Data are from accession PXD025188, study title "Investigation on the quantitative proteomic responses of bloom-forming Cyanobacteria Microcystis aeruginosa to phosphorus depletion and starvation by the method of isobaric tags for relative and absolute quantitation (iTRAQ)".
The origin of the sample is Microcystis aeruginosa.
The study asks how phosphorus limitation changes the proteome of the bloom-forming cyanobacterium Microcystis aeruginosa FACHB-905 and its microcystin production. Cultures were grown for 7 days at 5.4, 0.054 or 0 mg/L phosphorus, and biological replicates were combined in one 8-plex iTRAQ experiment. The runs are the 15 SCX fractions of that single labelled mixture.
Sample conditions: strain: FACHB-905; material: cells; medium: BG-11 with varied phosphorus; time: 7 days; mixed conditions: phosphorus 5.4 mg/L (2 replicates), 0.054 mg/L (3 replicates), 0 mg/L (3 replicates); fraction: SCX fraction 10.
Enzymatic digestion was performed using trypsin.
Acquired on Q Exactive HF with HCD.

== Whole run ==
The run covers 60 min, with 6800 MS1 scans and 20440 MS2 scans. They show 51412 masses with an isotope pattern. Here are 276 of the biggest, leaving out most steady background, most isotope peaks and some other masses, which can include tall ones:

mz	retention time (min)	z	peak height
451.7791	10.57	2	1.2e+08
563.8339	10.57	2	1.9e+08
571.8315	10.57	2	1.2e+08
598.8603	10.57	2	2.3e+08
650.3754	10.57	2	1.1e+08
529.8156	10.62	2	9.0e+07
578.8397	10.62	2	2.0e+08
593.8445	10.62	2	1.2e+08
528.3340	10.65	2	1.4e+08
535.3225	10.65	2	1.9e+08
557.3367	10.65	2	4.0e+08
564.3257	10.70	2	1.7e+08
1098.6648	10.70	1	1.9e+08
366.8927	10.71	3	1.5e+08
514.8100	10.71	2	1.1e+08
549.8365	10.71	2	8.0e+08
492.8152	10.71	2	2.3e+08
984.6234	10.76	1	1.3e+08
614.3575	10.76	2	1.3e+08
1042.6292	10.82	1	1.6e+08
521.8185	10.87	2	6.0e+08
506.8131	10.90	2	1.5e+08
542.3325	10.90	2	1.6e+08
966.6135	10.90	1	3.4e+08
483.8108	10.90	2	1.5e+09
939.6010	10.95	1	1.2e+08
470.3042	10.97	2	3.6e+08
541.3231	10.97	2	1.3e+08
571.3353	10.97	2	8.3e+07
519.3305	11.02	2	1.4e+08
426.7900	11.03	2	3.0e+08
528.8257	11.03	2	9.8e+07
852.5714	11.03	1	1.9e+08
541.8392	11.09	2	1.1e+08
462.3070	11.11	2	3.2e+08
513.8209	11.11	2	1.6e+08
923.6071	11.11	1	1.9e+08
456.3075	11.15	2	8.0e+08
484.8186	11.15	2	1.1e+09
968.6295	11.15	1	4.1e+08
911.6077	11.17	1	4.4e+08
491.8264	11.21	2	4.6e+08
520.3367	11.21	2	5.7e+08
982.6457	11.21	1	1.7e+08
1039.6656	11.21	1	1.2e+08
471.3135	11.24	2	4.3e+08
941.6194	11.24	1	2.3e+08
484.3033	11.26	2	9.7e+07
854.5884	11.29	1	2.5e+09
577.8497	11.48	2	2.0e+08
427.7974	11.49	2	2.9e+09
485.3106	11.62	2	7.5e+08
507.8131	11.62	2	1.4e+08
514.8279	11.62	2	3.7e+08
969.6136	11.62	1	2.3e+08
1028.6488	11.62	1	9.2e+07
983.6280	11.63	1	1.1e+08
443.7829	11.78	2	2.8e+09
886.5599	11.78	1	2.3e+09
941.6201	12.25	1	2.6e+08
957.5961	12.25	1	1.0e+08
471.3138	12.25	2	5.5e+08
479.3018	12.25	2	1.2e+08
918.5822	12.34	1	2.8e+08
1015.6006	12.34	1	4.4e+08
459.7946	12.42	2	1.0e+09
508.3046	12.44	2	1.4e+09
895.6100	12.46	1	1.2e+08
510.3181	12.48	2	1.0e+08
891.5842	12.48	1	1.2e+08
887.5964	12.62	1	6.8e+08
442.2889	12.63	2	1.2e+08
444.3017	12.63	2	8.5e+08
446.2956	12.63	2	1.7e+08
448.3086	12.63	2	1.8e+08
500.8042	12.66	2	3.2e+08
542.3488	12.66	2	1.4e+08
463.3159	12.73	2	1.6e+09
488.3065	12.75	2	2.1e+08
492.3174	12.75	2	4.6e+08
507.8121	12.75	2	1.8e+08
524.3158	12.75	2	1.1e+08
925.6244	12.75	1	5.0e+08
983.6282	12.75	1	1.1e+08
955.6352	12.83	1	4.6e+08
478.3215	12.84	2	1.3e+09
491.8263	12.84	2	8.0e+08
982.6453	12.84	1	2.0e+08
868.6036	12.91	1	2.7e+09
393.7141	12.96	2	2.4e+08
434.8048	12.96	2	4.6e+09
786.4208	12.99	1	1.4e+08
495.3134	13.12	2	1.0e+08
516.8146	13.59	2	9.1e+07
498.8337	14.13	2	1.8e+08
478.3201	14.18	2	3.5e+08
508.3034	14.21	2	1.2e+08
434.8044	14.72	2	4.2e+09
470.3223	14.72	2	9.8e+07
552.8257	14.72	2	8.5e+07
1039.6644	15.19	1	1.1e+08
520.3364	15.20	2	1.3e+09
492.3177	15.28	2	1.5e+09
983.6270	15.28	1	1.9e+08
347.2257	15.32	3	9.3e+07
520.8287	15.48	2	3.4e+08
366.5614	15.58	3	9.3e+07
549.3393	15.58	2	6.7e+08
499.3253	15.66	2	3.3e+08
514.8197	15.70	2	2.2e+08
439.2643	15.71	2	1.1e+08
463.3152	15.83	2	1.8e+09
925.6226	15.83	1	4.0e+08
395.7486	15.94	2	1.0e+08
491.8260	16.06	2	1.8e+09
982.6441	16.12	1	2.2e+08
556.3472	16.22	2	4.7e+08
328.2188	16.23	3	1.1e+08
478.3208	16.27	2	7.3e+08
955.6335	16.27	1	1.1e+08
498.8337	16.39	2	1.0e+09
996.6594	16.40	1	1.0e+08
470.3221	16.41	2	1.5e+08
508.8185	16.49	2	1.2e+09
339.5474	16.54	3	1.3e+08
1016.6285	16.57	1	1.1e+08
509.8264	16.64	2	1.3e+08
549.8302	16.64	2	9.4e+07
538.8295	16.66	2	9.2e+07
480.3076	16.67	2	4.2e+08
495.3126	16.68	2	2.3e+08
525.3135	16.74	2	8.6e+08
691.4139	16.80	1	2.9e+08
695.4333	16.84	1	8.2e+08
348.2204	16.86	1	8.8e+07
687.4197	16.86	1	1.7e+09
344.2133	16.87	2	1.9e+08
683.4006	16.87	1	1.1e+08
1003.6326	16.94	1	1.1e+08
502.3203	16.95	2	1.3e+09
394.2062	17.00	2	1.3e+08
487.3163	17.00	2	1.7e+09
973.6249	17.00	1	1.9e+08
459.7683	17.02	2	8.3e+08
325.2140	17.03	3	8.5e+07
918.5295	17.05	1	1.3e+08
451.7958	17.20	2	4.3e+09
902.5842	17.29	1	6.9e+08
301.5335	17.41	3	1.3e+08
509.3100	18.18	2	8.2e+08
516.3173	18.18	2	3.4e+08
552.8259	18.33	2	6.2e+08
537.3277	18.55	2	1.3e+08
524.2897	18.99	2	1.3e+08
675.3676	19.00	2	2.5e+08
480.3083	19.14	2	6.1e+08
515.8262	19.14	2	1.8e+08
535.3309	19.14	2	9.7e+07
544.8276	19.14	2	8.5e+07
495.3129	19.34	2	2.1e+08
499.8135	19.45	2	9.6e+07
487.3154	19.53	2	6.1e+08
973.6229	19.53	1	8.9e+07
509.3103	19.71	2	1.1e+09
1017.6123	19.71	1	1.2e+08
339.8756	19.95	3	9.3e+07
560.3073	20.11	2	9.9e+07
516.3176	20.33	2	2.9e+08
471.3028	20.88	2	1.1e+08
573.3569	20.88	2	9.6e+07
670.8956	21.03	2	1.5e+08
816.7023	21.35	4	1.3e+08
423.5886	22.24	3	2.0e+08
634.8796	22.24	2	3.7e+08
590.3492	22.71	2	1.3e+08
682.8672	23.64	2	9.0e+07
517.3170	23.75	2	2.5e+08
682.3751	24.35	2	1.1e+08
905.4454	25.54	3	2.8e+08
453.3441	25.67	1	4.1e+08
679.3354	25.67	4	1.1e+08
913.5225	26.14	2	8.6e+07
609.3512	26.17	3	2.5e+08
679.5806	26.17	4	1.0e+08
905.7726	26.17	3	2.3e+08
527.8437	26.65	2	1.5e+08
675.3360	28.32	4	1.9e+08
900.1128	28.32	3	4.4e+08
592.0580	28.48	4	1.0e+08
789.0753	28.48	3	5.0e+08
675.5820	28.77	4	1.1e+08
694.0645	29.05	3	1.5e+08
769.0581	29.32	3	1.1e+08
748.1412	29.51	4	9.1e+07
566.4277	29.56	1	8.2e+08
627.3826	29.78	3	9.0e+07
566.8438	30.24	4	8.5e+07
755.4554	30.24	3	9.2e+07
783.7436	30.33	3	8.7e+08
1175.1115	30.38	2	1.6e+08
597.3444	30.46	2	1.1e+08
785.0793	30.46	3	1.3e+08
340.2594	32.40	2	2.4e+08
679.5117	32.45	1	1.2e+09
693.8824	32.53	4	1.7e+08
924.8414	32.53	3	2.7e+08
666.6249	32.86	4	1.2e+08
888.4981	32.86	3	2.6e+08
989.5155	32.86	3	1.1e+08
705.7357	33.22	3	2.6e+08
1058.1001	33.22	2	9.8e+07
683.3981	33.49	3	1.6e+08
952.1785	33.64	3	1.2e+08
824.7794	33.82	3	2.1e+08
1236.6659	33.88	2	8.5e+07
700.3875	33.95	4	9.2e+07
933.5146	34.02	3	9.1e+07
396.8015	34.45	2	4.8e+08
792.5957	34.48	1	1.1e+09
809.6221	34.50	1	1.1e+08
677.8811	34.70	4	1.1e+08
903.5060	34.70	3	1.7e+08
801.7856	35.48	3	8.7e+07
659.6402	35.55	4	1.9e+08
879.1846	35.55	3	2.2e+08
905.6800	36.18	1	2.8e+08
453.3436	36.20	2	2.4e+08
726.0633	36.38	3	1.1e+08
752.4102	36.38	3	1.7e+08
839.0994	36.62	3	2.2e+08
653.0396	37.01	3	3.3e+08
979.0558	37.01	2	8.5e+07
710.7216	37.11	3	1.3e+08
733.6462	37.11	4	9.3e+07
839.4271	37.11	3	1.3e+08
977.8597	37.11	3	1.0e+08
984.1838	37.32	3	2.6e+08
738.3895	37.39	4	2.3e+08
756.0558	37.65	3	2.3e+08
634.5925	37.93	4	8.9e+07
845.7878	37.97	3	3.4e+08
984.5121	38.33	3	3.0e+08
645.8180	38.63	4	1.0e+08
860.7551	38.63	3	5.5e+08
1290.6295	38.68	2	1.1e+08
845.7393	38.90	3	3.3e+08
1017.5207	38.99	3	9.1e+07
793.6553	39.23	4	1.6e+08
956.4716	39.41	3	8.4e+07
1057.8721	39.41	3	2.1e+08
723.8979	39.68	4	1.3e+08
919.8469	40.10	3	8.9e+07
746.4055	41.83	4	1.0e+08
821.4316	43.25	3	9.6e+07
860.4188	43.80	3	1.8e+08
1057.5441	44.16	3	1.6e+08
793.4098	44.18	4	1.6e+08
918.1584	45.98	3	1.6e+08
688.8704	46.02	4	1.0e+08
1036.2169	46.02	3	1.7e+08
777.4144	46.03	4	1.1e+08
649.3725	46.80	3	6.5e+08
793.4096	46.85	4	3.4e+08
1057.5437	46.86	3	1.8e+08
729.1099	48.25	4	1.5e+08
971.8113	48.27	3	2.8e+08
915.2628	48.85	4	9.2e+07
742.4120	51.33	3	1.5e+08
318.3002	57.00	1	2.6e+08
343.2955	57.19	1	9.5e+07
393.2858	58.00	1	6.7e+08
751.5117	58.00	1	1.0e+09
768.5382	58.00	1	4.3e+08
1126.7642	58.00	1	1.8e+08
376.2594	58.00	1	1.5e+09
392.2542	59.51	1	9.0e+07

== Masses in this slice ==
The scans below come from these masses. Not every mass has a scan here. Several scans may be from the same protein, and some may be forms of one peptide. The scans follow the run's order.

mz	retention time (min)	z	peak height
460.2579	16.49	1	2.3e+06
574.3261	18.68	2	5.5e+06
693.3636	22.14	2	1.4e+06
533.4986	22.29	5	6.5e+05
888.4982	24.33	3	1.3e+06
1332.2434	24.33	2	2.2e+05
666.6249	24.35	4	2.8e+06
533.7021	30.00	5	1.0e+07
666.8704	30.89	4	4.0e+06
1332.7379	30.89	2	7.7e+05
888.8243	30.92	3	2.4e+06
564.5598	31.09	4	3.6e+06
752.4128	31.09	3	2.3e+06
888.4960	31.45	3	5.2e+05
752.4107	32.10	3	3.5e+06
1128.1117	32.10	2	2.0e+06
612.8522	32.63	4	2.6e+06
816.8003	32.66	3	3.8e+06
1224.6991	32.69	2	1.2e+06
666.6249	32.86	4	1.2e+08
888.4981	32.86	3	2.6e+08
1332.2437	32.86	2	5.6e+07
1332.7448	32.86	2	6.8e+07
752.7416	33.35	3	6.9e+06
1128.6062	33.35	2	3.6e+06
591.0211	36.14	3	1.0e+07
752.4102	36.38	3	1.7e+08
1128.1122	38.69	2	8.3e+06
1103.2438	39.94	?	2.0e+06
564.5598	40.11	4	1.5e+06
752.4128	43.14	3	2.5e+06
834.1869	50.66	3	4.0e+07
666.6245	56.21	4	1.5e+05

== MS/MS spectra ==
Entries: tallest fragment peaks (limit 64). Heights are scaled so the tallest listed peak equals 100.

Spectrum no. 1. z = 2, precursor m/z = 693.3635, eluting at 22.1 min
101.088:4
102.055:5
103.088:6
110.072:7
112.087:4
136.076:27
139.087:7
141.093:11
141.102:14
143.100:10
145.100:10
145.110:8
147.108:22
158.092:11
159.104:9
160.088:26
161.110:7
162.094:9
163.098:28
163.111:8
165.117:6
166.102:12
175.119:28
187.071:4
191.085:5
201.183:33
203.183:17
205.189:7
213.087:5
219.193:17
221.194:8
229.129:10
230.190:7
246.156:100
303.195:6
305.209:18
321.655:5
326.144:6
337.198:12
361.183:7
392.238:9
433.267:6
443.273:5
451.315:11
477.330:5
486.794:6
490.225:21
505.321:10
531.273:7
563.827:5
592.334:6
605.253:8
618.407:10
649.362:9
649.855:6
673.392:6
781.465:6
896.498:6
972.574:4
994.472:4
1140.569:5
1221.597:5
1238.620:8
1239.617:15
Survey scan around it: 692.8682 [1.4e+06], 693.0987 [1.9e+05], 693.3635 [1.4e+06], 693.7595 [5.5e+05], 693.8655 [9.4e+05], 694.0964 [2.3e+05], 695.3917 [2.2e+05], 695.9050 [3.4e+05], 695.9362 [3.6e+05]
Interpretation: (+304.21)-SIIYN(+0.98)EDAR (prob. 99%)
Source protein: Chaperonin GroEL (groEL1, B0JUI2)
Marked peaks: E immonium at 102.055; R-NH3 immonium at 112.087; Y immonium at 136.076; y1-NH3 at 158.092; y1 at 175.119; y2-NH3 at 229.129; y2 at 246.156; tag ion at 305.209; y3 at 361.183; b1 at 392.238; a2 at 477.330; y4 at 490.225; b2 at 505.321; y5 at 605.253; b3 at 618.407; b4 at 781.465; b5 at 896.498; y8 at 994.472; b7 at 1140.569

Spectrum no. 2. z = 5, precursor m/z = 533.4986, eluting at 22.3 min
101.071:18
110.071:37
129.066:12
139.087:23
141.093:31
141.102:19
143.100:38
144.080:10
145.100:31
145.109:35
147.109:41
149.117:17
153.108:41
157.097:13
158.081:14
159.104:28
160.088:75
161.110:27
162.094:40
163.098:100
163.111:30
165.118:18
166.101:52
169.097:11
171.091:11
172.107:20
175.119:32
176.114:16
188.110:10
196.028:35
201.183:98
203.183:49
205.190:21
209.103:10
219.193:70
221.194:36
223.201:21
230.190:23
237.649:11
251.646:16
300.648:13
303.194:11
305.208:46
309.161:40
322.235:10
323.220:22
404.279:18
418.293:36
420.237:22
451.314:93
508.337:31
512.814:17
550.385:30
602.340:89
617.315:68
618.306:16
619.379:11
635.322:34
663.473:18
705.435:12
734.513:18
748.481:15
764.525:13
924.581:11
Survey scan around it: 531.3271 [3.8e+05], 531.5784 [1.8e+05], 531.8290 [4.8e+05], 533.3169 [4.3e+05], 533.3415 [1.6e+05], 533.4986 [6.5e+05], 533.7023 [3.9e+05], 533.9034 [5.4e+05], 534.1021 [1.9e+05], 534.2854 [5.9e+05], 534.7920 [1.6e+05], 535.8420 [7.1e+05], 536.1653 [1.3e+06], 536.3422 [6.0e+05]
Interpretation: (+304.21)-TNDVAGDGTTTATVLAHAIVK(+304.21) (prob. 90%)
Source protein: Chaperonin GroEL (groEL1, B0JUI2)
Marked peaks: H immonium at 110.071; y1 at 451.314; y2 at 550.385; b3-H2O at 617.315; b3-NH3 at 618.306; b3 at 635.322; y3 at 663.473; y11-H2O++ at 705.435; y4 at 734.513

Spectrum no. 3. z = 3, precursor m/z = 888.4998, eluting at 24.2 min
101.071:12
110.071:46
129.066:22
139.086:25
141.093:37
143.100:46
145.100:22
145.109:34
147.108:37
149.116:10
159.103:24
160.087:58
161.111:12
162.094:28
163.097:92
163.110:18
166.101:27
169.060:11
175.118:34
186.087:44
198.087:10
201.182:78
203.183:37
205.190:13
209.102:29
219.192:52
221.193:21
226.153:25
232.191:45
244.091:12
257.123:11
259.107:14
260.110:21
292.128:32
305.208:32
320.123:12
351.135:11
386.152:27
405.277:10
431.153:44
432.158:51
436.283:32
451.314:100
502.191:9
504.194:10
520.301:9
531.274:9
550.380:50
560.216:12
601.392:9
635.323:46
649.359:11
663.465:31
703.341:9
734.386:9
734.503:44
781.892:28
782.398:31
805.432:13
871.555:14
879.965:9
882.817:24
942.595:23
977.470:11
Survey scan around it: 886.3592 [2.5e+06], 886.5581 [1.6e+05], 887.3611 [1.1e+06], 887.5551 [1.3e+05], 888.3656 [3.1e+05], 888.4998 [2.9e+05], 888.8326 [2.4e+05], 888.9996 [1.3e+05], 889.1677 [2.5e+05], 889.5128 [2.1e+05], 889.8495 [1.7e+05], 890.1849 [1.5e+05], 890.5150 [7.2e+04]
Same neutral mass as scan 2, at another charge, but 2 min later. Shared peaks include scan 2's b3, y1, y2, y3 and y4.
Interpretation: (+304.21)-TNDVAGDGTTTATVLAHAIVK(+304.21) (prob. 99%)
Source protein: Chaperonin GroEL (groEL1, B0JUI2)
Marked peaks: H immonium at 110.071; int. AGD at 244.091; tag ion at 305.208; y5++ at 436.283; y1 at 451.314; b2 at 520.301; y2 at 550.380; b3 at 635.323; y3 at 663.465; b4 at 734.386; y4 at 734.503; b5 at 805.432; y5 at 871.555; precursor-NH3+++ at 882.817; y6 at 942.595; b7 at 977.470

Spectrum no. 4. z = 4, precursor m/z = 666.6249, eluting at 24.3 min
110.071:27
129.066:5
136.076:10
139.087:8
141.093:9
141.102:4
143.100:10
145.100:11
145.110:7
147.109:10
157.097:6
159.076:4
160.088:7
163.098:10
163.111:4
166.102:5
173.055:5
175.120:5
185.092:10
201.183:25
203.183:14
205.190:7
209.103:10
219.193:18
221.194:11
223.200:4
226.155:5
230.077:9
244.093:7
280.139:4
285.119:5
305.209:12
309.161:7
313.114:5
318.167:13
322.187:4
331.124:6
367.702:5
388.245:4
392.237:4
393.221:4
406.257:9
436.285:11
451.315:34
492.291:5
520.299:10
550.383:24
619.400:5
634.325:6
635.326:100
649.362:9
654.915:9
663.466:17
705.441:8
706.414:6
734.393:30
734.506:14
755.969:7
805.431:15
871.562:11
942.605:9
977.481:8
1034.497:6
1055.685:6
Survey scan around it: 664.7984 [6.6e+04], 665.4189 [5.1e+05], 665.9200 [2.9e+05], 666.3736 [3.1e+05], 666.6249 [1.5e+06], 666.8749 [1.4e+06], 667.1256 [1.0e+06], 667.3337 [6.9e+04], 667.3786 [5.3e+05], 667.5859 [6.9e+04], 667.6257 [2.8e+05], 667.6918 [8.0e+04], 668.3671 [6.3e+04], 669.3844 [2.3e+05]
The same neutral mass as scan 3, in a different charge state and at about the same time. Shared peaks include that scan's b7, y1, y2, y3, y4, y5, y5++ and y6.
Interpretation: (+304.21)-TNDVAGDGTTTATVLAHAIVK(+304.21) (prob. 99%)
Source protein: Chaperonin GroEL (groEL1, B0JUI2)
Marked peaks: H immonium at 110.071; int. AG at 129.066; int. GT at 159.076; int. GD at 173.055; int. AH at 209.103; int. ND at 230.077; int. AGD at 244.093; int. AHA at 280.139; tag ion at 305.209; int. LAH at 322.187; int. GDGT at 331.124; int. LAHA at 393.221; b1 at 406.257; y5++ at 436.285; y1 at 451.315; b2 at 520.299; y2 at 550.383; y9-H2O++ at 619.400; b3 at 635.326; y10-H2O++ at 654.915; y3 at 663.466; y11-H2O++ at 705.441; b4 at 734.393; y4 at 734.506; y12-H2O++ at 755.969; b5 at 805.431; y5 at 871.562; y6 at 942.605; b7 at 977.481; b8 at 1034.497; y7 at 1055.685

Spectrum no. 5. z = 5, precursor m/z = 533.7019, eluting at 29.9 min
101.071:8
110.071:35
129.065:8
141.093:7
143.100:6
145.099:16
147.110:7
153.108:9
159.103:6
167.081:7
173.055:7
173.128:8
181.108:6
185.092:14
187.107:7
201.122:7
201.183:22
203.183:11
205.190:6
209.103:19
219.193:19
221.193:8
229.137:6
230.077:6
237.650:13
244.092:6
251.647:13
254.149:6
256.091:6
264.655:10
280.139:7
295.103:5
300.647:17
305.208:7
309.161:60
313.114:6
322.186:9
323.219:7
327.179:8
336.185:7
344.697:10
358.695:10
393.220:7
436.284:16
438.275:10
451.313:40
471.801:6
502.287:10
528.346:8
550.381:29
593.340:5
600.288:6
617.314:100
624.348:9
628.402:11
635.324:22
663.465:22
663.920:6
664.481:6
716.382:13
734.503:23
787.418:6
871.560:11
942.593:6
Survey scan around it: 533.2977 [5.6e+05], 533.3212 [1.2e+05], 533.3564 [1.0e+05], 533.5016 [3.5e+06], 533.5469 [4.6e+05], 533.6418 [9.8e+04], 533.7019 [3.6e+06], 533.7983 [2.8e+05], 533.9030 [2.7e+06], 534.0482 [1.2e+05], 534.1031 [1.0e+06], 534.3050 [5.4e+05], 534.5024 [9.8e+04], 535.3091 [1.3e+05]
Interpretation: (+304.21)-TNDVAGDGTTTATVLAHAIVK(+304.21) selected as M+1 (prob. 99%)
Source protein: Chaperonin GroEL (groEL1, B0JUI2)
Marked peaks: int. AG-CO at 101.071; H immonium at 110.071; int. AG at 129.065; int. GD at 173.055; int. TV-CO at 173.128; int. AH-CO at 181.108; int. TV at 201.122; int. AH at 209.103; int. ND at 230.077; int. AGD at 244.092; int. AHA at 280.139; tag ion at 305.208; int. LAH at 322.186; int. LAHA at 393.220; y5++ at 436.284; y1 at 451.313; y6++ at 471.801; b2-H2O at 502.287; y7++ at 528.346; y2 at 550.381; b3-H2O at 617.314; y9++ at 628.402; b3 at 635.324; y3 at 663.465; y10++ at 663.920; b4-H2O at 716.382; y4 at 734.503; b5-H2O at 787.418; y5 at 871.560; y6 at 942.593

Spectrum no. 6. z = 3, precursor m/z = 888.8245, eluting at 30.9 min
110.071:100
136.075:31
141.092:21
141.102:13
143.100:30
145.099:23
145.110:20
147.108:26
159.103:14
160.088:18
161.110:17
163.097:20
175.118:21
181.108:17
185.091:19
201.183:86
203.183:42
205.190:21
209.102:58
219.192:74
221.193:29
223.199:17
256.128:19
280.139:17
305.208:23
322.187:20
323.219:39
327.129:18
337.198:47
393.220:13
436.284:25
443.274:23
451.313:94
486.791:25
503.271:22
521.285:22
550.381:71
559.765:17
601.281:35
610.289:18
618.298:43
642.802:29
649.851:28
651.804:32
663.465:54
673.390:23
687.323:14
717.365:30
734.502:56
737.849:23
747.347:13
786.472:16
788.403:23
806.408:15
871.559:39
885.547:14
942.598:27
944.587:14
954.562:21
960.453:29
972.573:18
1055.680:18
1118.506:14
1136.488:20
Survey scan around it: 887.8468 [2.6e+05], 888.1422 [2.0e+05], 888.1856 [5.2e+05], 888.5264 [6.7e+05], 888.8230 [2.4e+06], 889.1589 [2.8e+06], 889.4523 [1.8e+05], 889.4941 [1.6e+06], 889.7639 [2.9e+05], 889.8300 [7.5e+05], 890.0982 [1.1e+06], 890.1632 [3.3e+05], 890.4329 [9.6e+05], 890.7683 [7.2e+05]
Relative to scan 3, the neutral mass is about 0.97 Da heavier. Shared peaks include scan 3's y1, y2, y3, y4, y5, y5++ and y6. Shifted by that mass: that scan's b2 to 521.285, b5 to 806.408.
Interpretation: (+304.21)-TN(+0.98)DVAGDGTTTATVLAHAIVK(+304.21) (prob. 90%)
Source protein: Chaperonin GroEL (groEL1, B0JUI2)
Marked peaks: H immonium at 110.071; int. AHA at 280.139; tag ion at 305.208; int. LAH at 322.187; int. LAHA at 393.220; y5++ at 436.284; y1 at 451.313; b2-H2O at 503.271; b2 at 521.285; y2 at 550.381; b3-H2O at 618.298; y3 at 663.465; b4-H2O at 717.365; y4 at 734.502; b5-H2O at 788.403; b5 at 806.408; y5 at 871.559; y6 at 942.598; b7-H2O at 960.453; y7 at 1055.680

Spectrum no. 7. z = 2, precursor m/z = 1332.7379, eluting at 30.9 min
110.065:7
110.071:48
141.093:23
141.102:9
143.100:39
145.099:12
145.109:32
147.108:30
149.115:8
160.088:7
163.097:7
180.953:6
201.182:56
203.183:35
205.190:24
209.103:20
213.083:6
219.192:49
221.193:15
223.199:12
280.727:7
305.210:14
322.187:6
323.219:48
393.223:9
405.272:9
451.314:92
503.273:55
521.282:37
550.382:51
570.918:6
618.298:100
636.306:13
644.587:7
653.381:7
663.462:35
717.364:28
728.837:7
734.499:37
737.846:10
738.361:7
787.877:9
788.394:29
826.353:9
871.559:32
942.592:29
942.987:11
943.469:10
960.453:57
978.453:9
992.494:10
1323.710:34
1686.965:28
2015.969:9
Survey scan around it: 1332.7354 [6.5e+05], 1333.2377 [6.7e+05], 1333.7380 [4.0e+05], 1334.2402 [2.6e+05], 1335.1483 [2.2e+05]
Same neutral mass as scan 6, at another charge and at about the same time. The peaks in common include that scan's b2, y1, y2, y3, y4, y5 and y6.
Interpretation: (+304.21)-TN(+0.98)DVAGDGTTTATVLAHAIVK(+304.21) (prob. 90%)
Source protein: Chaperonin GroEL (groEL1, B0JUI2)
Marked peaks: H immonium at 110.071; tag ion at 305.210; y1 at 451.314; b2-H2O at 503.273; b2 at 521.282; y2 at 550.382; b3-H2O at 618.298; b3 at 636.306; y3 at 663.462; b4-H2O at 717.364; y4 at 734.499; b5-H2O at 788.394; y5 at 871.559; y6 at 942.592; b7-H2O at 960.453; b7 at 978.453; b18-H2O++ at 992.494; precursor-H2O++ at 1323.710

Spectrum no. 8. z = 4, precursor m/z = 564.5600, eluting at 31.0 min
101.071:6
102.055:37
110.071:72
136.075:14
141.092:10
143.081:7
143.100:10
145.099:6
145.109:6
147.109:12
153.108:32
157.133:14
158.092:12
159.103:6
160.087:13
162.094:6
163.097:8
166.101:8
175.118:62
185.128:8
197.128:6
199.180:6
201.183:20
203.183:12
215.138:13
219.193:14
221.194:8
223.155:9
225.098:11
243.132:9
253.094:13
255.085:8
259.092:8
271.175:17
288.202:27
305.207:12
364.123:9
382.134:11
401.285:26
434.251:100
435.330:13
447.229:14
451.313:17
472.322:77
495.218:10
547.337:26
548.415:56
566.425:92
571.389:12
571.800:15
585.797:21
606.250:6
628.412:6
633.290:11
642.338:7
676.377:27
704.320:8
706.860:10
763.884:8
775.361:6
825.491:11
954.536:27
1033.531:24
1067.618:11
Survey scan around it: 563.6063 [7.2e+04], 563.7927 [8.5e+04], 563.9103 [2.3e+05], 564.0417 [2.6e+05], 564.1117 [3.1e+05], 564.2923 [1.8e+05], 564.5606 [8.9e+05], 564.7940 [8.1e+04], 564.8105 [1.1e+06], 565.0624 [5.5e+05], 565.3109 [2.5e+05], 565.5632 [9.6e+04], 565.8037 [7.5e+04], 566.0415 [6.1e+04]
Interpretation: (+304.21)-EIELEDHIENTGVALIR (prob. 99%)
Source protein: Chaperonin GroEL (groEL1, B0JUI2)
Marked peaks: E immonium at 102.055; H immonium at 110.071; int. AL-CO at 157.133; y1-NH3 at 158.092; y1 at 175.118; int. AL at 185.128; int. IE-CO at 215.138; int. DH-CO at 225.098; int. IE at 243.132; int. DH at 253.094; y2-NH3 at 271.175; y2 at 288.202; int. EDH-H2O at 364.123; int. EDH at 382.134; y3 at 401.285; b1 at 434.251; y4 at 472.322; int. LEDH at 495.218; b2 at 547.337; y5 at 571.389; b7++ at 585.797; y6 at 628.412; b8++ at 642.338; b3 at 676.377; b9++ at 706.860; b10++ at 763.884; y8-H2O at 825.491; y9-H2O at 954.536; b6 at 1033.531; y10-H2O at 1067.618

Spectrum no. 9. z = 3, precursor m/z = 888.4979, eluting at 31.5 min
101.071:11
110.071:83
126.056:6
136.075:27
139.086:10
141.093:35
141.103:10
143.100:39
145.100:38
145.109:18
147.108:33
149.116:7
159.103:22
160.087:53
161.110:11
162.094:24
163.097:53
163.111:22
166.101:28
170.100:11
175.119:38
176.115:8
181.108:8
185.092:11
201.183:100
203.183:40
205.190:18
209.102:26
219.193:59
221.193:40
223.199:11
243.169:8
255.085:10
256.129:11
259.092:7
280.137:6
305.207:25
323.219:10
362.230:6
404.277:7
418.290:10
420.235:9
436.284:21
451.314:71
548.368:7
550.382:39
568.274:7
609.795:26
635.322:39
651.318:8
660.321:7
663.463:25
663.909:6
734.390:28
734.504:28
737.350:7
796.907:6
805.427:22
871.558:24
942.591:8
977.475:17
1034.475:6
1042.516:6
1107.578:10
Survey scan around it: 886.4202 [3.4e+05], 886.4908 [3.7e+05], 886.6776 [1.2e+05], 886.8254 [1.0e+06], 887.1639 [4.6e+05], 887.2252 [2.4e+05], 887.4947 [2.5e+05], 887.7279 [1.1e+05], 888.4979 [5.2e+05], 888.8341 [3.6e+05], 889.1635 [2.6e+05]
The same neutral mass as scan 4, in a different charge state, but 7 min later. Shared peaks include scan 4's b7, y1, y2, y3, y4, y5, y5++ and y6.
Interpretation: (+304.21)-TNDVAGDGTTTATVLAHAIVK(+304.21) (prob. 99%)
Source protein: Chaperonin GroEL (groEL1, B0JUI2)
Marked peaks: H immonium at 110.071; int. AHA at 280.137; y5++ at 436.284; y1 at 451.314; y2 at 550.382; b3 at 635.322; y3 at 663.463; y10++ at 663.909; b4 at 734.390; y4 at 734.504; b5 at 805.427; y5 at 871.558; y6 at 942.591; b7 at 977.475

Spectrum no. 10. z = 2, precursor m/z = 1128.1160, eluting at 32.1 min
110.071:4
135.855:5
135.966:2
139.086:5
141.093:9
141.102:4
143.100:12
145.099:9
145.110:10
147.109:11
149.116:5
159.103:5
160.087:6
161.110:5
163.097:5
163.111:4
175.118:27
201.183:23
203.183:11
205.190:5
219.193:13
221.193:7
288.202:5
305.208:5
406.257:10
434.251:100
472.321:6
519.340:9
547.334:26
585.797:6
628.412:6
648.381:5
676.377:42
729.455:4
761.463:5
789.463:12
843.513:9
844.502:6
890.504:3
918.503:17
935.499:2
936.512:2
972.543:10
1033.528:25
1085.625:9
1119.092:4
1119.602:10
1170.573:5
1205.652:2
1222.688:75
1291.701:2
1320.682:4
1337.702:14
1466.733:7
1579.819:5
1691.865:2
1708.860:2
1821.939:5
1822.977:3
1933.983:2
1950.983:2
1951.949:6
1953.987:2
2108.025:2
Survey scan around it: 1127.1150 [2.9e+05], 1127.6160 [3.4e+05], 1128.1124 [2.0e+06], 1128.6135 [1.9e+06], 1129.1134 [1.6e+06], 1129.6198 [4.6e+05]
Same neutral mass as scan 8, at another charge. Recurring here: scan 8's b1, b2, b3, b6, y1, y2, y4 and y6.
Interpretation: (+304.21)-EIELEDHIENTGVALIR (prob. 99%)
Source protein: Chaperonin GroEL (groEL1, B0JUI2)
Marked peaks: H immonium at 110.071; y1 at 175.118; y2 at 288.202; tag ion at 305.208; a1 at 406.257; b1 at 434.251; y4 at 472.321; a2 at 519.340; b2 at 547.334; y6 at 628.412; a3 at 648.381; b3 at 676.377; y7 at 729.455; a4 at 761.463; b4 at 789.463; y8 at 843.513; a5 at 890.504; b5 at 918.503; y9 at 972.543; b6 at 1033.528; y10 at 1085.625; precursor-H2O++ at 1119.092; precursor-NH3++ at 1119.602; b7 at 1170.573; y11-NH3 at 1205.652; y11 at 1222.688; y12-NH3 at 1320.682; y12 at 1337.702; y13 at 1466.733; y14 at 1579.819; y15-NH3 at 1691.865; y15 at 1708.860; y16 at 1821.939; b15-NH3 at 1950.983

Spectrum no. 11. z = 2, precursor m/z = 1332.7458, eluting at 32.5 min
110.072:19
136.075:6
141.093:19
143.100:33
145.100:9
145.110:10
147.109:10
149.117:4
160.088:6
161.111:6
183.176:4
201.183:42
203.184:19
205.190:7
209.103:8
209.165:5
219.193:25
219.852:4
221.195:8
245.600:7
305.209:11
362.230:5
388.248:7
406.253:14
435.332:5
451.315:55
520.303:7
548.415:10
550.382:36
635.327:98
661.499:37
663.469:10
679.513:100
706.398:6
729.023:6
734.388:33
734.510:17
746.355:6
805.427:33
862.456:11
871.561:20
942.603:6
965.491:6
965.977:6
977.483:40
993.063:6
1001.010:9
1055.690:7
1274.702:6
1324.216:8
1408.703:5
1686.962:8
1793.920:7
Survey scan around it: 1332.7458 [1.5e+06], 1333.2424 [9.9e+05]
Interpretation: (+304.21)-TNDVAGDGTTTATVLAHAIVK(+304.21) selected as M+1 (prob. 99%)
Source protein: Chaperonin GroEL (groEL1, B0JUI2)
Marked peaks: H immonium at 110.072; int. AH at 209.103; b1 at 406.253; y1 at 451.315; b2 at 520.303; y2 at 550.382; b3 at 635.327; y3 at 663.469; a4 at 706.398; b4 at 734.388; y4 at 734.510; b5 at 805.427; b6 at 862.456; y5 at 871.561; y6 at 942.603; b17++ at 965.491; b7 at 977.483; b18++ at 1001.010; y7 at 1055.690; b12 at 1408.703

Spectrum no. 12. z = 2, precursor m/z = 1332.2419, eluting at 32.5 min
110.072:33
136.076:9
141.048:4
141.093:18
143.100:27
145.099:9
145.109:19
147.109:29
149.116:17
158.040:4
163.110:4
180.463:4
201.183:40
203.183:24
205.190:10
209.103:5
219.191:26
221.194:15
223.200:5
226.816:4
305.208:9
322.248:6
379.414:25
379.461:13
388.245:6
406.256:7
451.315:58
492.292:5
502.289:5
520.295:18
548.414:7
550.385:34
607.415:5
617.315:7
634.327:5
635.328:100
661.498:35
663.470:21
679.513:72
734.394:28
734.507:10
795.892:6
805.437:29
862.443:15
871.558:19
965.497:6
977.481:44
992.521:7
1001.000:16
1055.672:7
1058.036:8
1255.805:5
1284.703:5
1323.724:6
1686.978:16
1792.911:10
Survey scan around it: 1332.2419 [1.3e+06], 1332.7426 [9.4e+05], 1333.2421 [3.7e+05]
The same neutral mass as scan 4, at another charge, but 8 min later. The peaks in common include that scan's b5, b7, y1, y2, y3, y4, y5 and y7.
Interpretation: (+304.21)-TNDVAGDGTTTATVLAHAIVK(+304.21) (prob. 99%)
Source protein: Chaperonin GroEL (groEL1, B0JUI2)
Marked peaks: H immonium at 110.072; int. AH at 209.103; tag ion at 305.208; b1 at 406.256; y1 at 451.315; b2-H2O at 502.289; b2 at 520.295; y2 at 550.385; b3-H2O at 617.315; b3 at 635.328; y3 at 663.470; b4 at 734.394; y4 at 734.507; b5 at 805.437; b6 at 862.443; y5 at 871.558; b17++ at 965.497; b7 at 977.481; b18++ at 1001.000; y7 at 1055.672; y9 at 1255.805; precursor-NH3++ at 1323.724; y14 at 1686.978; b16 at 1792.911

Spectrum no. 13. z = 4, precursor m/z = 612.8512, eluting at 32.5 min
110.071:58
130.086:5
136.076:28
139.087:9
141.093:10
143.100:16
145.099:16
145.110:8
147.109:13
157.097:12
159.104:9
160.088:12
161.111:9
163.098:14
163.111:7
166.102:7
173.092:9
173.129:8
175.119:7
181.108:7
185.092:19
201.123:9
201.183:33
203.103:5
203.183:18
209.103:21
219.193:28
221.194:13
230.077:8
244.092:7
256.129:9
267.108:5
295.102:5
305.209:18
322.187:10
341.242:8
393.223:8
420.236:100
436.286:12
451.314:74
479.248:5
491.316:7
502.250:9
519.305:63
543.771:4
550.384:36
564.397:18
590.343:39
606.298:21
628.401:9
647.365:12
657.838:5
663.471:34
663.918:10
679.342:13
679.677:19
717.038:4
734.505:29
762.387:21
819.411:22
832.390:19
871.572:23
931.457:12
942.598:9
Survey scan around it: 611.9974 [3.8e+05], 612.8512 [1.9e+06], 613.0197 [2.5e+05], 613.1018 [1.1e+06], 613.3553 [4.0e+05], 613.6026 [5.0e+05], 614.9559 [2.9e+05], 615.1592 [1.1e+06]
Against scan 2, the neutral mass is about 215.08 Da lighter. The peaks in common include scan 2's y1, y2, y3 and y4. Shifted by that mass: scan 2's b3 to 420.236 (b1 here).
Interpretation: (+304.21)-DVAGDGTTTATVLAHAIVK(+304.21) (prob. 99%)
Source protein: Chaperonin GroEL (groEL1, B0JUI2)
Marked peaks: H immonium at 110.071; int. TA at 173.092; int. TV-CO at 173.129; int. AH-CO at 181.108; int. TT-H2O at 185.092; int. TV at 201.123; int. TT at 203.103; int. AH at 209.103; int. GDG at 230.077; int. AGD at 244.092; tag ion at 305.209; int. LAH at 322.187; int. LAHA at 393.223; b1 at 420.236; y5++ at 436.286; y1 at 451.314; a2 at 491.316; b2 at 519.305; y2 at 550.384; b3 at 590.343; y9++ at 628.401; b4 at 647.365; y3 at 663.471; y10++ at 663.918; y4 at 734.505; b5 at 762.387; b6 at 819.411; y5 at 871.572; y6 at 942.598

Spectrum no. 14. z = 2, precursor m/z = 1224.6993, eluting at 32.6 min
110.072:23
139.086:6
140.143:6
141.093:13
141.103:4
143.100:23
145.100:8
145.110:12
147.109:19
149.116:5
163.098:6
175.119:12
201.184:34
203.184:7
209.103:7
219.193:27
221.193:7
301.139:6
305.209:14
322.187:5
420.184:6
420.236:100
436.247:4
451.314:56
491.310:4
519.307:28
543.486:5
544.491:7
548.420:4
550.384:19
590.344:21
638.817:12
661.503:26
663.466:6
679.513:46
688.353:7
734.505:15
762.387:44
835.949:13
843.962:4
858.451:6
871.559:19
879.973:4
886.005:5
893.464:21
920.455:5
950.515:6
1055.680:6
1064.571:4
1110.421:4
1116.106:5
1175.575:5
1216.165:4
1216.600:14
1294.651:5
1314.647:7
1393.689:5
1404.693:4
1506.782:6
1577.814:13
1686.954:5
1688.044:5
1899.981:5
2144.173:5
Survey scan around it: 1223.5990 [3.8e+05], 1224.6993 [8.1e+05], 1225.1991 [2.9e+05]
Same neutral mass as scan 13, in a different charge state and at about the same time. Recurring here: that scan's b2, b3, b5, y1, y2, y3, y4 and y5.
Interpretation: (+304.21)-DVAGDGTTTATVLAHAIVK(+304.21) (prob. 99%)
Source protein: Chaperonin GroEL (groEL1, B0JUI2)
Marked peaks: H immonium at 110.072; int. AH at 209.103; tag ion at 305.209; int. LAH at 322.187; b1 at 420.236; y1 at 451.314; a2 at 491.310; b2 at 519.307; y2 at 550.384; b3 at 590.344; y3 at 663.466; y4 at 734.505; b5 at 762.387; y5 at 871.559; b16++ at 893.464; b7 at 920.455; y7 at 1055.680; b10-H2O at 1175.575; precursor-NH3++ at 1216.165; b12 at 1393.689; b13 at 1506.782; b14 at 1577.814

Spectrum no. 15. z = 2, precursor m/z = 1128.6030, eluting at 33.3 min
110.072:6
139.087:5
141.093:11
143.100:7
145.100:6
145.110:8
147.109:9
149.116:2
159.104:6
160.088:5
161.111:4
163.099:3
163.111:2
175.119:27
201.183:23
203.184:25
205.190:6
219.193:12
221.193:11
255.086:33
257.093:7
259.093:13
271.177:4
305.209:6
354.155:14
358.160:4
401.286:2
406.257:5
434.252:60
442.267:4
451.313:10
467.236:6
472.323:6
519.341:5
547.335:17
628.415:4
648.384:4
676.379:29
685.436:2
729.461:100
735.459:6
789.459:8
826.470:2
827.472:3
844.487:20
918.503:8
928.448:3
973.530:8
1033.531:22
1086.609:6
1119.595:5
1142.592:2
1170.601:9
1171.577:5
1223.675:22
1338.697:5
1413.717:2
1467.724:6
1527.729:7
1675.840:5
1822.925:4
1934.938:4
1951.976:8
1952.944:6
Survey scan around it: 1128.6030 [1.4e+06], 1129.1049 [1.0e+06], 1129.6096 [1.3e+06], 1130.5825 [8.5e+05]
Compared with scan 10, this peptide measures about 0.97 Da heavier. Recurring here: scan 10's b3, b4, b5, b6, y1, y4, y6 and y7. Shifted by that mass: scan 10's y8 to 844.487, y9 to 973.530, y10 to 1086.609, y11 to 1223.675, y12 to 1338.697.
Interpretation: (+304.21)-EIELEDHIEN(+0.98)TGVALIR (prob. 99%)
Source protein: Chaperonin GroEL (groEL1, B0JUI2)
Marked peaks: H immonium at 110.072; y1 at 175.119; y2-NH3 at 271.177; tag ion at 305.209; int. LED at 358.160; y3 at 401.286; a1 at 406.257; b1 at 434.252; y4 at 472.323; a2 at 519.341; b2 at 547.335; y6 at 628.415; a3 at 648.384; b3 at 676.379; y7 at 729.461; b4 at 789.459; y8-H2O at 826.470; y8-NH3 at 827.472; y8 at 844.487; b5 at 918.503; b14++ at 928.448; y9 at 973.530; b6 at 1033.531; y10 at 1086.609; precursor-H2O++ at 1119.595; a7 at 1142.592; b7 at 1170.601; y11 at 1223.675; y12 at 1338.697; y13 at 1467.724; b10 at 1527.729; y16 at 1822.925; b15-NH3 at 1951.976

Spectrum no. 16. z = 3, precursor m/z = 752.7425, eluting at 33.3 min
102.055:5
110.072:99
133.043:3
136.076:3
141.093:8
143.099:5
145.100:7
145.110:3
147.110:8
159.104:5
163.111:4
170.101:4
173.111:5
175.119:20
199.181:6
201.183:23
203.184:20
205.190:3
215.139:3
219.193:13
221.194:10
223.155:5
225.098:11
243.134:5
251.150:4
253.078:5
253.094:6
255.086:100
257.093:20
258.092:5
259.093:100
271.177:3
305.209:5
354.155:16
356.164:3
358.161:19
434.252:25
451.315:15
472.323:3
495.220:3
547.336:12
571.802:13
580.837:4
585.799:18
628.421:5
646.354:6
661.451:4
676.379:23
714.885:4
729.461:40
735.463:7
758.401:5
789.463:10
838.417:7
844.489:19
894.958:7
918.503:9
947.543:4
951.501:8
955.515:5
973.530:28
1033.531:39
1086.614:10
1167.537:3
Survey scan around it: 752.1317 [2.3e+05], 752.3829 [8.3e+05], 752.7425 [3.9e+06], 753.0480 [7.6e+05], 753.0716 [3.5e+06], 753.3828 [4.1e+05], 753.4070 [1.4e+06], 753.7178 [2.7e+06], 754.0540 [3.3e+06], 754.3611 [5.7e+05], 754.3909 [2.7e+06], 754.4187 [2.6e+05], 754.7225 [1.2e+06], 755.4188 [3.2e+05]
Same neutral mass as scan 15, in a different charge state and at about the same time. The peaks in common include scan 15's b5, b6, y1, y4, y7, y8, y9 and y10.
Interpretation: (+304.21)-EIELEDHIEN(+0.98)TGVALIR (prob. 99%)
Source protein: Chaperonin GroEL (groEL1, B0JUI2)
Marked peaks: E immonium at 102.055; H immonium at 110.072; y1 at 175.119; int. IE-CO at 215.139; int. HI-CO at 223.155; int. DH-CO at 225.098; int. IE at 243.134; int. HI at 251.150; int. DH at 253.094; y2-NH3 at 271.177; int. LED at 358.161; b1 at 434.252; y4 at 472.323; int. LEDH at 495.220; b2 at 547.336; b7++ at 585.799; b3 at 676.379; y7 at 729.461; b4 at 789.463; y8 at 844.489; b5 at 918.503; y9-H2O at 955.515; y9 at 973.530; b6 at 1033.531; y10 at 1086.614

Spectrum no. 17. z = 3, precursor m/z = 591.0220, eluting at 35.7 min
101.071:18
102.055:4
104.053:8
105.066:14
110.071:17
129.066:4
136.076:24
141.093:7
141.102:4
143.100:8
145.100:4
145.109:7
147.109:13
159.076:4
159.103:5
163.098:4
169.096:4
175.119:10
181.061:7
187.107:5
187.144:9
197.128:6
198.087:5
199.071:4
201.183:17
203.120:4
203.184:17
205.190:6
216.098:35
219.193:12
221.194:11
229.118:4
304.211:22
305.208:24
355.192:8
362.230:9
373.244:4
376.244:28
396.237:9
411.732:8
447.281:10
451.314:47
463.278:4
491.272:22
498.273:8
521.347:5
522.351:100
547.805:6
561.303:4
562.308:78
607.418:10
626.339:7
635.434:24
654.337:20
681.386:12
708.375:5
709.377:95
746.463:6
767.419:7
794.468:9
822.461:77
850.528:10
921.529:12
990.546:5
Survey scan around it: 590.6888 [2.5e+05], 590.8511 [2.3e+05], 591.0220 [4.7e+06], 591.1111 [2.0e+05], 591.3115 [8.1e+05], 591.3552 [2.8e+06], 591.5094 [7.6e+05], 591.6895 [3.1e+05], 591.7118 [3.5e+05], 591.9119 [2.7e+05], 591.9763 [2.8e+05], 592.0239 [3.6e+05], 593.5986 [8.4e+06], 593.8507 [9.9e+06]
Interpretation: (+304.21)-AADFLVSQIAK(+304.21) (prob. 99%)
Source protein: Chaperonin GroEL (groEL1, B0JUI2)
Marked peaks: Q immonium at 101.071; int. VS-H2O at 169.096; int. VS at 187.107; int. SQ-H2O at 198.087; int. SQ at 216.098; tag ion at 305.208; b1 at 376.244; b2 at 447.281; y1 at 451.314; y2 at 522.351; b3 at 562.308; y3 at 635.434; a4 at 681.386; b4 at 709.377; y4-NH3 at 746.463; a5 at 794.468; b5 at 822.461; y5 at 850.528; b6 at 921.529; b7-H2O at 990.546

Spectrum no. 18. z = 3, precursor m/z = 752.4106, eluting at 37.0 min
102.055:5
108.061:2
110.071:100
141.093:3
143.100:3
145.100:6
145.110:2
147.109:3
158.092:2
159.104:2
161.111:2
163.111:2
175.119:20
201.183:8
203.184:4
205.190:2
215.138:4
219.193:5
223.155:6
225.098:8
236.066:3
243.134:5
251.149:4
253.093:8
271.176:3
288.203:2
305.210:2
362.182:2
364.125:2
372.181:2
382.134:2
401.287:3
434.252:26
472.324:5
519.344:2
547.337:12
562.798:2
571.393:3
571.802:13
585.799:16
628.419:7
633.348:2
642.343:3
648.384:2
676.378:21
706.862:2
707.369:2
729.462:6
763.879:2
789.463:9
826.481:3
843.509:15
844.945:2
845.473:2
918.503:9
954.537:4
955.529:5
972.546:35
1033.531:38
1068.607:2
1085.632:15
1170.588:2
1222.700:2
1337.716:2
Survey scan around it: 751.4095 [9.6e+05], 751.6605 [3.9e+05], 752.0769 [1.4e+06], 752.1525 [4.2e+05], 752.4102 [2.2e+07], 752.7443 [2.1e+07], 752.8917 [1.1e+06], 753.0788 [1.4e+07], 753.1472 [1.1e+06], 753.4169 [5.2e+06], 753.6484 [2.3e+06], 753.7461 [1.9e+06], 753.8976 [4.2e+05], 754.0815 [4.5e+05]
The same neutral mass as scan 8, in a different charge state, but 6 min later. The peaks in common include scan 8's b9++, b10++, y1, y2, y3, y4, y5 and y6.
Interpretation: (+304.21)-EIELEDHIENTGVALIR (prob. 99%)
Source protein: Chaperonin GroEL (groEL1, B0JUI2)
Marked peaks: E immonium at 102.055; H immonium at 110.071; y1-NH3 at 158.092; y1 at 175.119; int. IE-CO at 215.138; int. HI-CO at 223.155; int. DH-CO at 225.098; int. IE at 243.134; int. HI at 251.149; int. DH at 253.093; y2-NH3 at 271.176; y2 at 288.203; tag ion at 305.210; int. EDH-H2O at 364.125; int. EDH at 382.134; y3 at 401.287; b1 at 434.252; y4 at 472.324; a2 at 519.344; b2 at 547.337; y5 at 571.393; b7++ at 585.799; y6 at 628.419; b8-H2O++ at 633.348; b8++ at 642.343; a3 at 648.384; b3 at 676.378; b9++ at 706.862; b9++ M+1 at 707.369; y7 at 729.462; b10++ at 763.879; b4 at 789.463; y8-NH3 at 826.481; y8 at 843.509; b5 at 918.503; y9-H2O at 954.537; y9-NH3 at 955.529; y9 at 972.546; b6 at 1033.531; y10-NH3 at 1068.607; y10 at 1085.632; b7 at 1170.588; y11 at 1222.700; y12 at 1337.716

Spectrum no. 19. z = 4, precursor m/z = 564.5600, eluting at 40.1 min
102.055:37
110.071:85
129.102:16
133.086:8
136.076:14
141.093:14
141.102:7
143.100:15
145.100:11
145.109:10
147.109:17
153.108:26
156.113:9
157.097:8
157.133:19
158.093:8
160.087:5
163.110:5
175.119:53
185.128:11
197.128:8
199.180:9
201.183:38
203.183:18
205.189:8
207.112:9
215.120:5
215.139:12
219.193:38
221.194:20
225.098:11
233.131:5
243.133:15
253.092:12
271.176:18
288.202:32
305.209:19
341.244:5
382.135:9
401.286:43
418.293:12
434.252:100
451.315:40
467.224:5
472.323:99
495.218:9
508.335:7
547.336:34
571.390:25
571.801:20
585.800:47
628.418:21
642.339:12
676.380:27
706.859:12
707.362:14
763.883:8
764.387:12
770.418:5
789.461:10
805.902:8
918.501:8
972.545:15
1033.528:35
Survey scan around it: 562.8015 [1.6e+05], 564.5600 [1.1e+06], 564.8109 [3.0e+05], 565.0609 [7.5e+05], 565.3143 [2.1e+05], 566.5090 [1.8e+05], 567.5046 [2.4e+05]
Same precursor as scan 8, but 9 min later. Shared peaks include scan 8's b9++, b10++, y1, y2, y3, y4, y5 and y6.
Interpretation: (+304.21)-EIELEDHIENTGVALIR (prob. 99%)
Source protein: Chaperonin GroEL (groEL1, B0JUI2)
Marked peaks: E immonium at 102.055; H immonium at 110.071; int. GV-CO at 129.102; int. GV at 157.097; int. AL-CO at 157.133; y1-NH3 at 158.093; y1 at 175.119; int. AL at 185.128; int. IE-CO at 215.139; int. DH-CO at 225.098; int. IE at 243.133; int. DH at 253.092; y2-NH3 at 271.176; y2 at 288.202; tag ion at 305.209; int. EDH at 382.135; y3 at 401.286; b1 at 434.252; y4 at 472.323; int. LEDH at 495.218; b2 at 547.336; y5 at 571.390; b7++ at 585.800; y6 at 628.418; b8++ at 642.339; b3 at 676.380; b9++ at 706.859; b9++ M+1 at 707.362; b10++ at 763.883; b10++ M+1 at 764.387; b4 at 789.461; b11-NH3++ at 805.902; b5 at 918.501; y9 at 972.545; b6 at 1033.528

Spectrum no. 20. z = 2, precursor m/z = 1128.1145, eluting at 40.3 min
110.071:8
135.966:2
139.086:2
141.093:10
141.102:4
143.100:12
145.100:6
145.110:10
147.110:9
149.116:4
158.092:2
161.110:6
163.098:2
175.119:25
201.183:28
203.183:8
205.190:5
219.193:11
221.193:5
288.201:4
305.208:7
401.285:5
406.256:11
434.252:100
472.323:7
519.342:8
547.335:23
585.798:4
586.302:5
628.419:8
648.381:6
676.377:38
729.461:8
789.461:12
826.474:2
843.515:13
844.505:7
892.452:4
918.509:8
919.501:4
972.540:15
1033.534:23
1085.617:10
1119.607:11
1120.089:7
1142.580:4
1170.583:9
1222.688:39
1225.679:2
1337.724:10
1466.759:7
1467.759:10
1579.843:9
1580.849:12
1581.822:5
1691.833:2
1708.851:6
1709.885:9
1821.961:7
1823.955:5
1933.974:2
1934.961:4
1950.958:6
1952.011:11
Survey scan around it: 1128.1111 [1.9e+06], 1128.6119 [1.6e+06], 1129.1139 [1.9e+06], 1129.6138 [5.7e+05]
Same precursor as scan 10, but 8 min later. Shared peaks include that scan's y8, y9, y10, y11, y12, y13, y14 and y16.
Interpretation: (+304.21)-EIELEDHIENTGVALIR (prob. 99%)
Source protein: Chaperonin GroEL (groEL1, B0JUI2)
Marked peaks: H immonium at 110.071; y1-NH3 at 158.092; y1 at 175.119; y2 at 288.201; y3 at 401.285; a1 at 406.256; b1 at 434.252; y4 at 472.323; a2 at 519.342; b2 at 547.335; y6 at 628.419; a3 at 648.381; b3 at 676.377; y7 at 729.461; b4 at 789.461; y8-NH3 at 826.474; y8 at 843.515; b13++ at 892.452; b5 at 918.509; y9 at 972.540; b6 at 1033.534; y10 at 1085.617; precursor-NH3++ at 1119.607; b7 at 1170.583; y11 at 1222.688; y12 at 1337.724; y13 at 1466.759; y13 M+1 at 1467.759; y14 at 1579.843; y14 M+1 at 1580.849; y15-NH3 at 1691.833; y16 at 1821.961; b15-NH3 at 1950.958

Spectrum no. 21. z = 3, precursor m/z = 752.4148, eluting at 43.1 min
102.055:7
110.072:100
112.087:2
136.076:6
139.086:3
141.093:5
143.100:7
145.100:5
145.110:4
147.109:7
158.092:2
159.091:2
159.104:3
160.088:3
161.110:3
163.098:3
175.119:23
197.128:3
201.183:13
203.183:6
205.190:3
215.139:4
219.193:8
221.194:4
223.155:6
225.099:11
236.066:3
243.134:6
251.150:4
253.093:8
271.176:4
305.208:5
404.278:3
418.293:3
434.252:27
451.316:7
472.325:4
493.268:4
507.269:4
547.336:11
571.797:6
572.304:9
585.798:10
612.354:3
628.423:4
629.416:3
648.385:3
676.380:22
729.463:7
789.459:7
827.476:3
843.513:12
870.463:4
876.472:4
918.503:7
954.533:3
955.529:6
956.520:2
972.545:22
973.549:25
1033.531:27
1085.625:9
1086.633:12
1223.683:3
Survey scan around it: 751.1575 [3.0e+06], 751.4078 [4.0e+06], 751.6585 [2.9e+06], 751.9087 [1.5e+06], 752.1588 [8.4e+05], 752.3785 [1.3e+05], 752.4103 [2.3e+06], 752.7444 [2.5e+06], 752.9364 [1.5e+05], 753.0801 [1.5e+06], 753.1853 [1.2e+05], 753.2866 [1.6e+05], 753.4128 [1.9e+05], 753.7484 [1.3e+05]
Same neutral mass as scan 10, in a different charge state, but 11 min later. Shared peaks include that scan's b6, y1, y4, y6, y7, y8, y9 and y10.
Interpretation: (+304.21)-EIELEDHIENTGVALIR (prob. 99%)
Source protein: Chaperonin GroEL (groEL1, B0JUI2)
Marked peaks: E immonium at 102.055; H immonium at 110.072; R-NH3 immonium at 112.087; y1-NH3 at 158.092; y1 at 175.119; int. IE-CO at 215.139; int. HI-CO at 223.155; int. DH-CO at 225.099; int. IE at 243.134; int. HI at 251.150; int. DH at 253.093; y2-NH3 at 271.176; b1 at 434.252; y4 at 472.325; b2 at 547.336; b7++ at 585.798; y6 at 628.423; a3 at 648.385; b3 at 676.380; y7 at 729.463; b4 at 789.459; y8 at 843.513; b5 at 918.503; y9-H2O at 954.533; y9-NH3 at 955.529; y9 at 972.545; y9 M+1 at 973.549; b6 at 1033.531; y10 at 1085.625; y10 M+1 at 1086.633

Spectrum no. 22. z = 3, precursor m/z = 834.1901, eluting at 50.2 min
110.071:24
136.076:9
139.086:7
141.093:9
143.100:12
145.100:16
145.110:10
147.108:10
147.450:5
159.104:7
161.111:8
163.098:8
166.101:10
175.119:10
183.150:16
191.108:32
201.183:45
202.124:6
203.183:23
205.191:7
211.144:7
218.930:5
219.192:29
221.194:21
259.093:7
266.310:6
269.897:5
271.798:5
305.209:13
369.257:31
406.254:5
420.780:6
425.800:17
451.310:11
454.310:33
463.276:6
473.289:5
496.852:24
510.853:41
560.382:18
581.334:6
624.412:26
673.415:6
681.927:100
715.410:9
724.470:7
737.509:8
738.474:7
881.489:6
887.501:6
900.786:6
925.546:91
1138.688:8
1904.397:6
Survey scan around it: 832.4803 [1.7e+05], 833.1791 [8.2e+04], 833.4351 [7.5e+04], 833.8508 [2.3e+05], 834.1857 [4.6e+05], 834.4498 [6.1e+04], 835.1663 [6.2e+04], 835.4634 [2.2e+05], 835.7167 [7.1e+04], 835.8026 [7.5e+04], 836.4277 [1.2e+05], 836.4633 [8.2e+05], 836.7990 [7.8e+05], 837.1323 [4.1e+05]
Interpretation: (+304.21)-K(+304.21)IGLVQDLVPILEQVAR selected as M+1 (prob. 99%)
Source protein: Chaperonin GroEL (groEL1, B0JUI2)
Marked peaks: y1 at 175.119; int. PI-CO at 183.150; int. PI at 211.144; tag ion at 305.209; b1++ at 369.257; b2++ at 425.800; b3++ at 454.310; y8++ at 463.276; y4 at 473.289; b4++ at 510.853; b5++ at 560.382; b6++ at 624.412; b7-NH3++ at 673.415; b7++ at 681.927; y6 at 715.410; b1 at 737.509; b8++ at 738.474; y8 at 925.546

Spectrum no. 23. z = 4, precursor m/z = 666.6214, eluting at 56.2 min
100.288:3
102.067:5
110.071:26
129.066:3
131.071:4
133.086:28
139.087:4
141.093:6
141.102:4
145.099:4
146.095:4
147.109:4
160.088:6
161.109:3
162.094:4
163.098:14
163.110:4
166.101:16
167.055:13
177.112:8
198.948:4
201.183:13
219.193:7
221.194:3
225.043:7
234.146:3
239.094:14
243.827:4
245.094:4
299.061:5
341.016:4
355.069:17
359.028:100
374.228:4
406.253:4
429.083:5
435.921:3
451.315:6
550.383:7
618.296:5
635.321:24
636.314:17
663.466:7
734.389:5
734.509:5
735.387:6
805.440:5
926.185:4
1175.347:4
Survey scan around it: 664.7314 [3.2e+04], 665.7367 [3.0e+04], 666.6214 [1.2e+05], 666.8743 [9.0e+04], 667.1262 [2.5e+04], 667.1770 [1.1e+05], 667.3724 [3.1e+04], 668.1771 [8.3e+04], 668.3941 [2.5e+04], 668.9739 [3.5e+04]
Same neutral mass as scan 2, at another charge, but 34 min later. Recurring here: scan 2's b3, y1, y2, y3 and y4.
Interpretation: (+304.21)-TNDVAGDGTTTATVLAHAIVK(+304.21) (prob. 90%)
Source protein: Chaperonin GroEL (groEL1, B0JUI2)
Marked peaks: H immonium at 110.071; b1 at 406.253; y1 at 451.315; y2 at 550.383; b3-NH3 at 618.296; b3 at 635.321; y3 at 663.466; b4 at 734.389; y4 at 734.509; b5 at 805.440

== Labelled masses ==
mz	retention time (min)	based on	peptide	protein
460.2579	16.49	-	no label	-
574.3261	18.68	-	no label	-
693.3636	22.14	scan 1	(+304.21)-SIIYN(+0.98)EDAR	groEL1
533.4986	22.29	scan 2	(+304.21)-TNDVAGDGTTTATVLAHAIVK(+304.21)	groEL1
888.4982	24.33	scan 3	(+304.21)-TNDVAGDGTTTATVLAHAIVK(+304.21)	groEL1
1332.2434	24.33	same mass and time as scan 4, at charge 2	(+304.21)-TNDVAGDGTTTATVLAHAIVK(+304.21)	groEL1
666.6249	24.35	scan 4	(+304.21)-TNDVAGDGTTTATVLAHAIVK(+304.21)	groEL1
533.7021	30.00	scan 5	(+304.21)-TNDVAGDGTTTATVLAHAIVK(+304.21) selected as M+1	groEL1
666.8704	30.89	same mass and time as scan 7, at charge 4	(+304.21)-TN(+0.98)DVAGDGTTTATVLAHAIVK(+304.21)	groEL1
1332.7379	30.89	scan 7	(+304.21)-TN(+0.98)DVAGDGTTTATVLAHAIVK(+304.21)	groEL1
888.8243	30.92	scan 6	(+304.21)-TN(+0.98)DVAGDGTTTATVLAHAIVK(+304.21)	groEL1
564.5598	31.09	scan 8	(+304.21)-EIELEDHIENTGVALIR	groEL1
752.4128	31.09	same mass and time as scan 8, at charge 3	(+304.21)-EIELEDHIENTGVALIR	groEL1
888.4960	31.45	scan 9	(+304.21)-TNDVAGDGTTTATVLAHAIVK(+304.21)	groEL1
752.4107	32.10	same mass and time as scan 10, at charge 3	(+304.21)-EIELEDHIENTGVALIR	groEL1
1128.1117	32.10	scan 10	(+304.21)-EIELEDHIENTGVALIR	groEL1
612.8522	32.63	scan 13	(+304.21)-DVAGDGTTTATVLAHAIVK(+304.21)	groEL1
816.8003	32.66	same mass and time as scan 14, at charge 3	(+304.21)-DVAGDGTTTATVLAHAIVK(+304.21)	groEL1
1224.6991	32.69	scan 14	(+304.21)-DVAGDGTTTATVLAHAIVK(+304.21)	groEL1
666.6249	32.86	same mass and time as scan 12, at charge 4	(+304.21)-TNDVAGDGTTTATVLAHAIVK(+304.21)	groEL1
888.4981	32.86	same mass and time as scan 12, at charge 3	(+304.21)-TNDVAGDGTTTATVLAHAIVK(+304.21)	groEL1
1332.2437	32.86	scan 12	(+304.21)-TNDVAGDGTTTATVLAHAIVK(+304.21)	groEL1
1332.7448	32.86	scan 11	(+304.21)-TNDVAGDGTTTATVLAHAIVK(+304.21) selected as M+1	groEL1
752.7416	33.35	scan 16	(+304.21)-EIELEDHIEN(+0.98)TGVALIR	groEL1
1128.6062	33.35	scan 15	(+304.21)-EIELEDHIEN(+0.98)TGVALIR	groEL1
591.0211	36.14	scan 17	(+304.21)-AADFLVSQIAK(+304.21)	groEL1
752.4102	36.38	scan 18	(+304.21)-EIELEDHIENTGVALIR	groEL1
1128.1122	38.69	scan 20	(+304.21)-EIELEDHIENTGVALIR	groEL1
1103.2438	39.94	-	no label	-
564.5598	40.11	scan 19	(+304.21)-EIELEDHIENTGVALIR	groEL1
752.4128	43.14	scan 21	(+304.21)-EIELEDHIENTGVALIR	groEL1
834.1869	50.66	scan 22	(+304.21)-K(+304.21)IGLVQDLVPILEQVAR selected as M+1	groEL1
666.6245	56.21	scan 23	(+304.21)-TNDVAGDGTTTATVLAHAIVK(+304.21)	groEL1

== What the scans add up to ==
- Scans 1, 2, 3, 4, 5, 6, 7, 8, 9, 10, 11, 12, 13, 14, 15, 16, 17, 18, 19, 20, 21, 22 and 23: 6 peptides of Chaperonin GroEL (groEL1, B0JUI2). These scans cover residues 4-12, 58-74, 80-100, 122-132 and 225-241 of its 541 residues.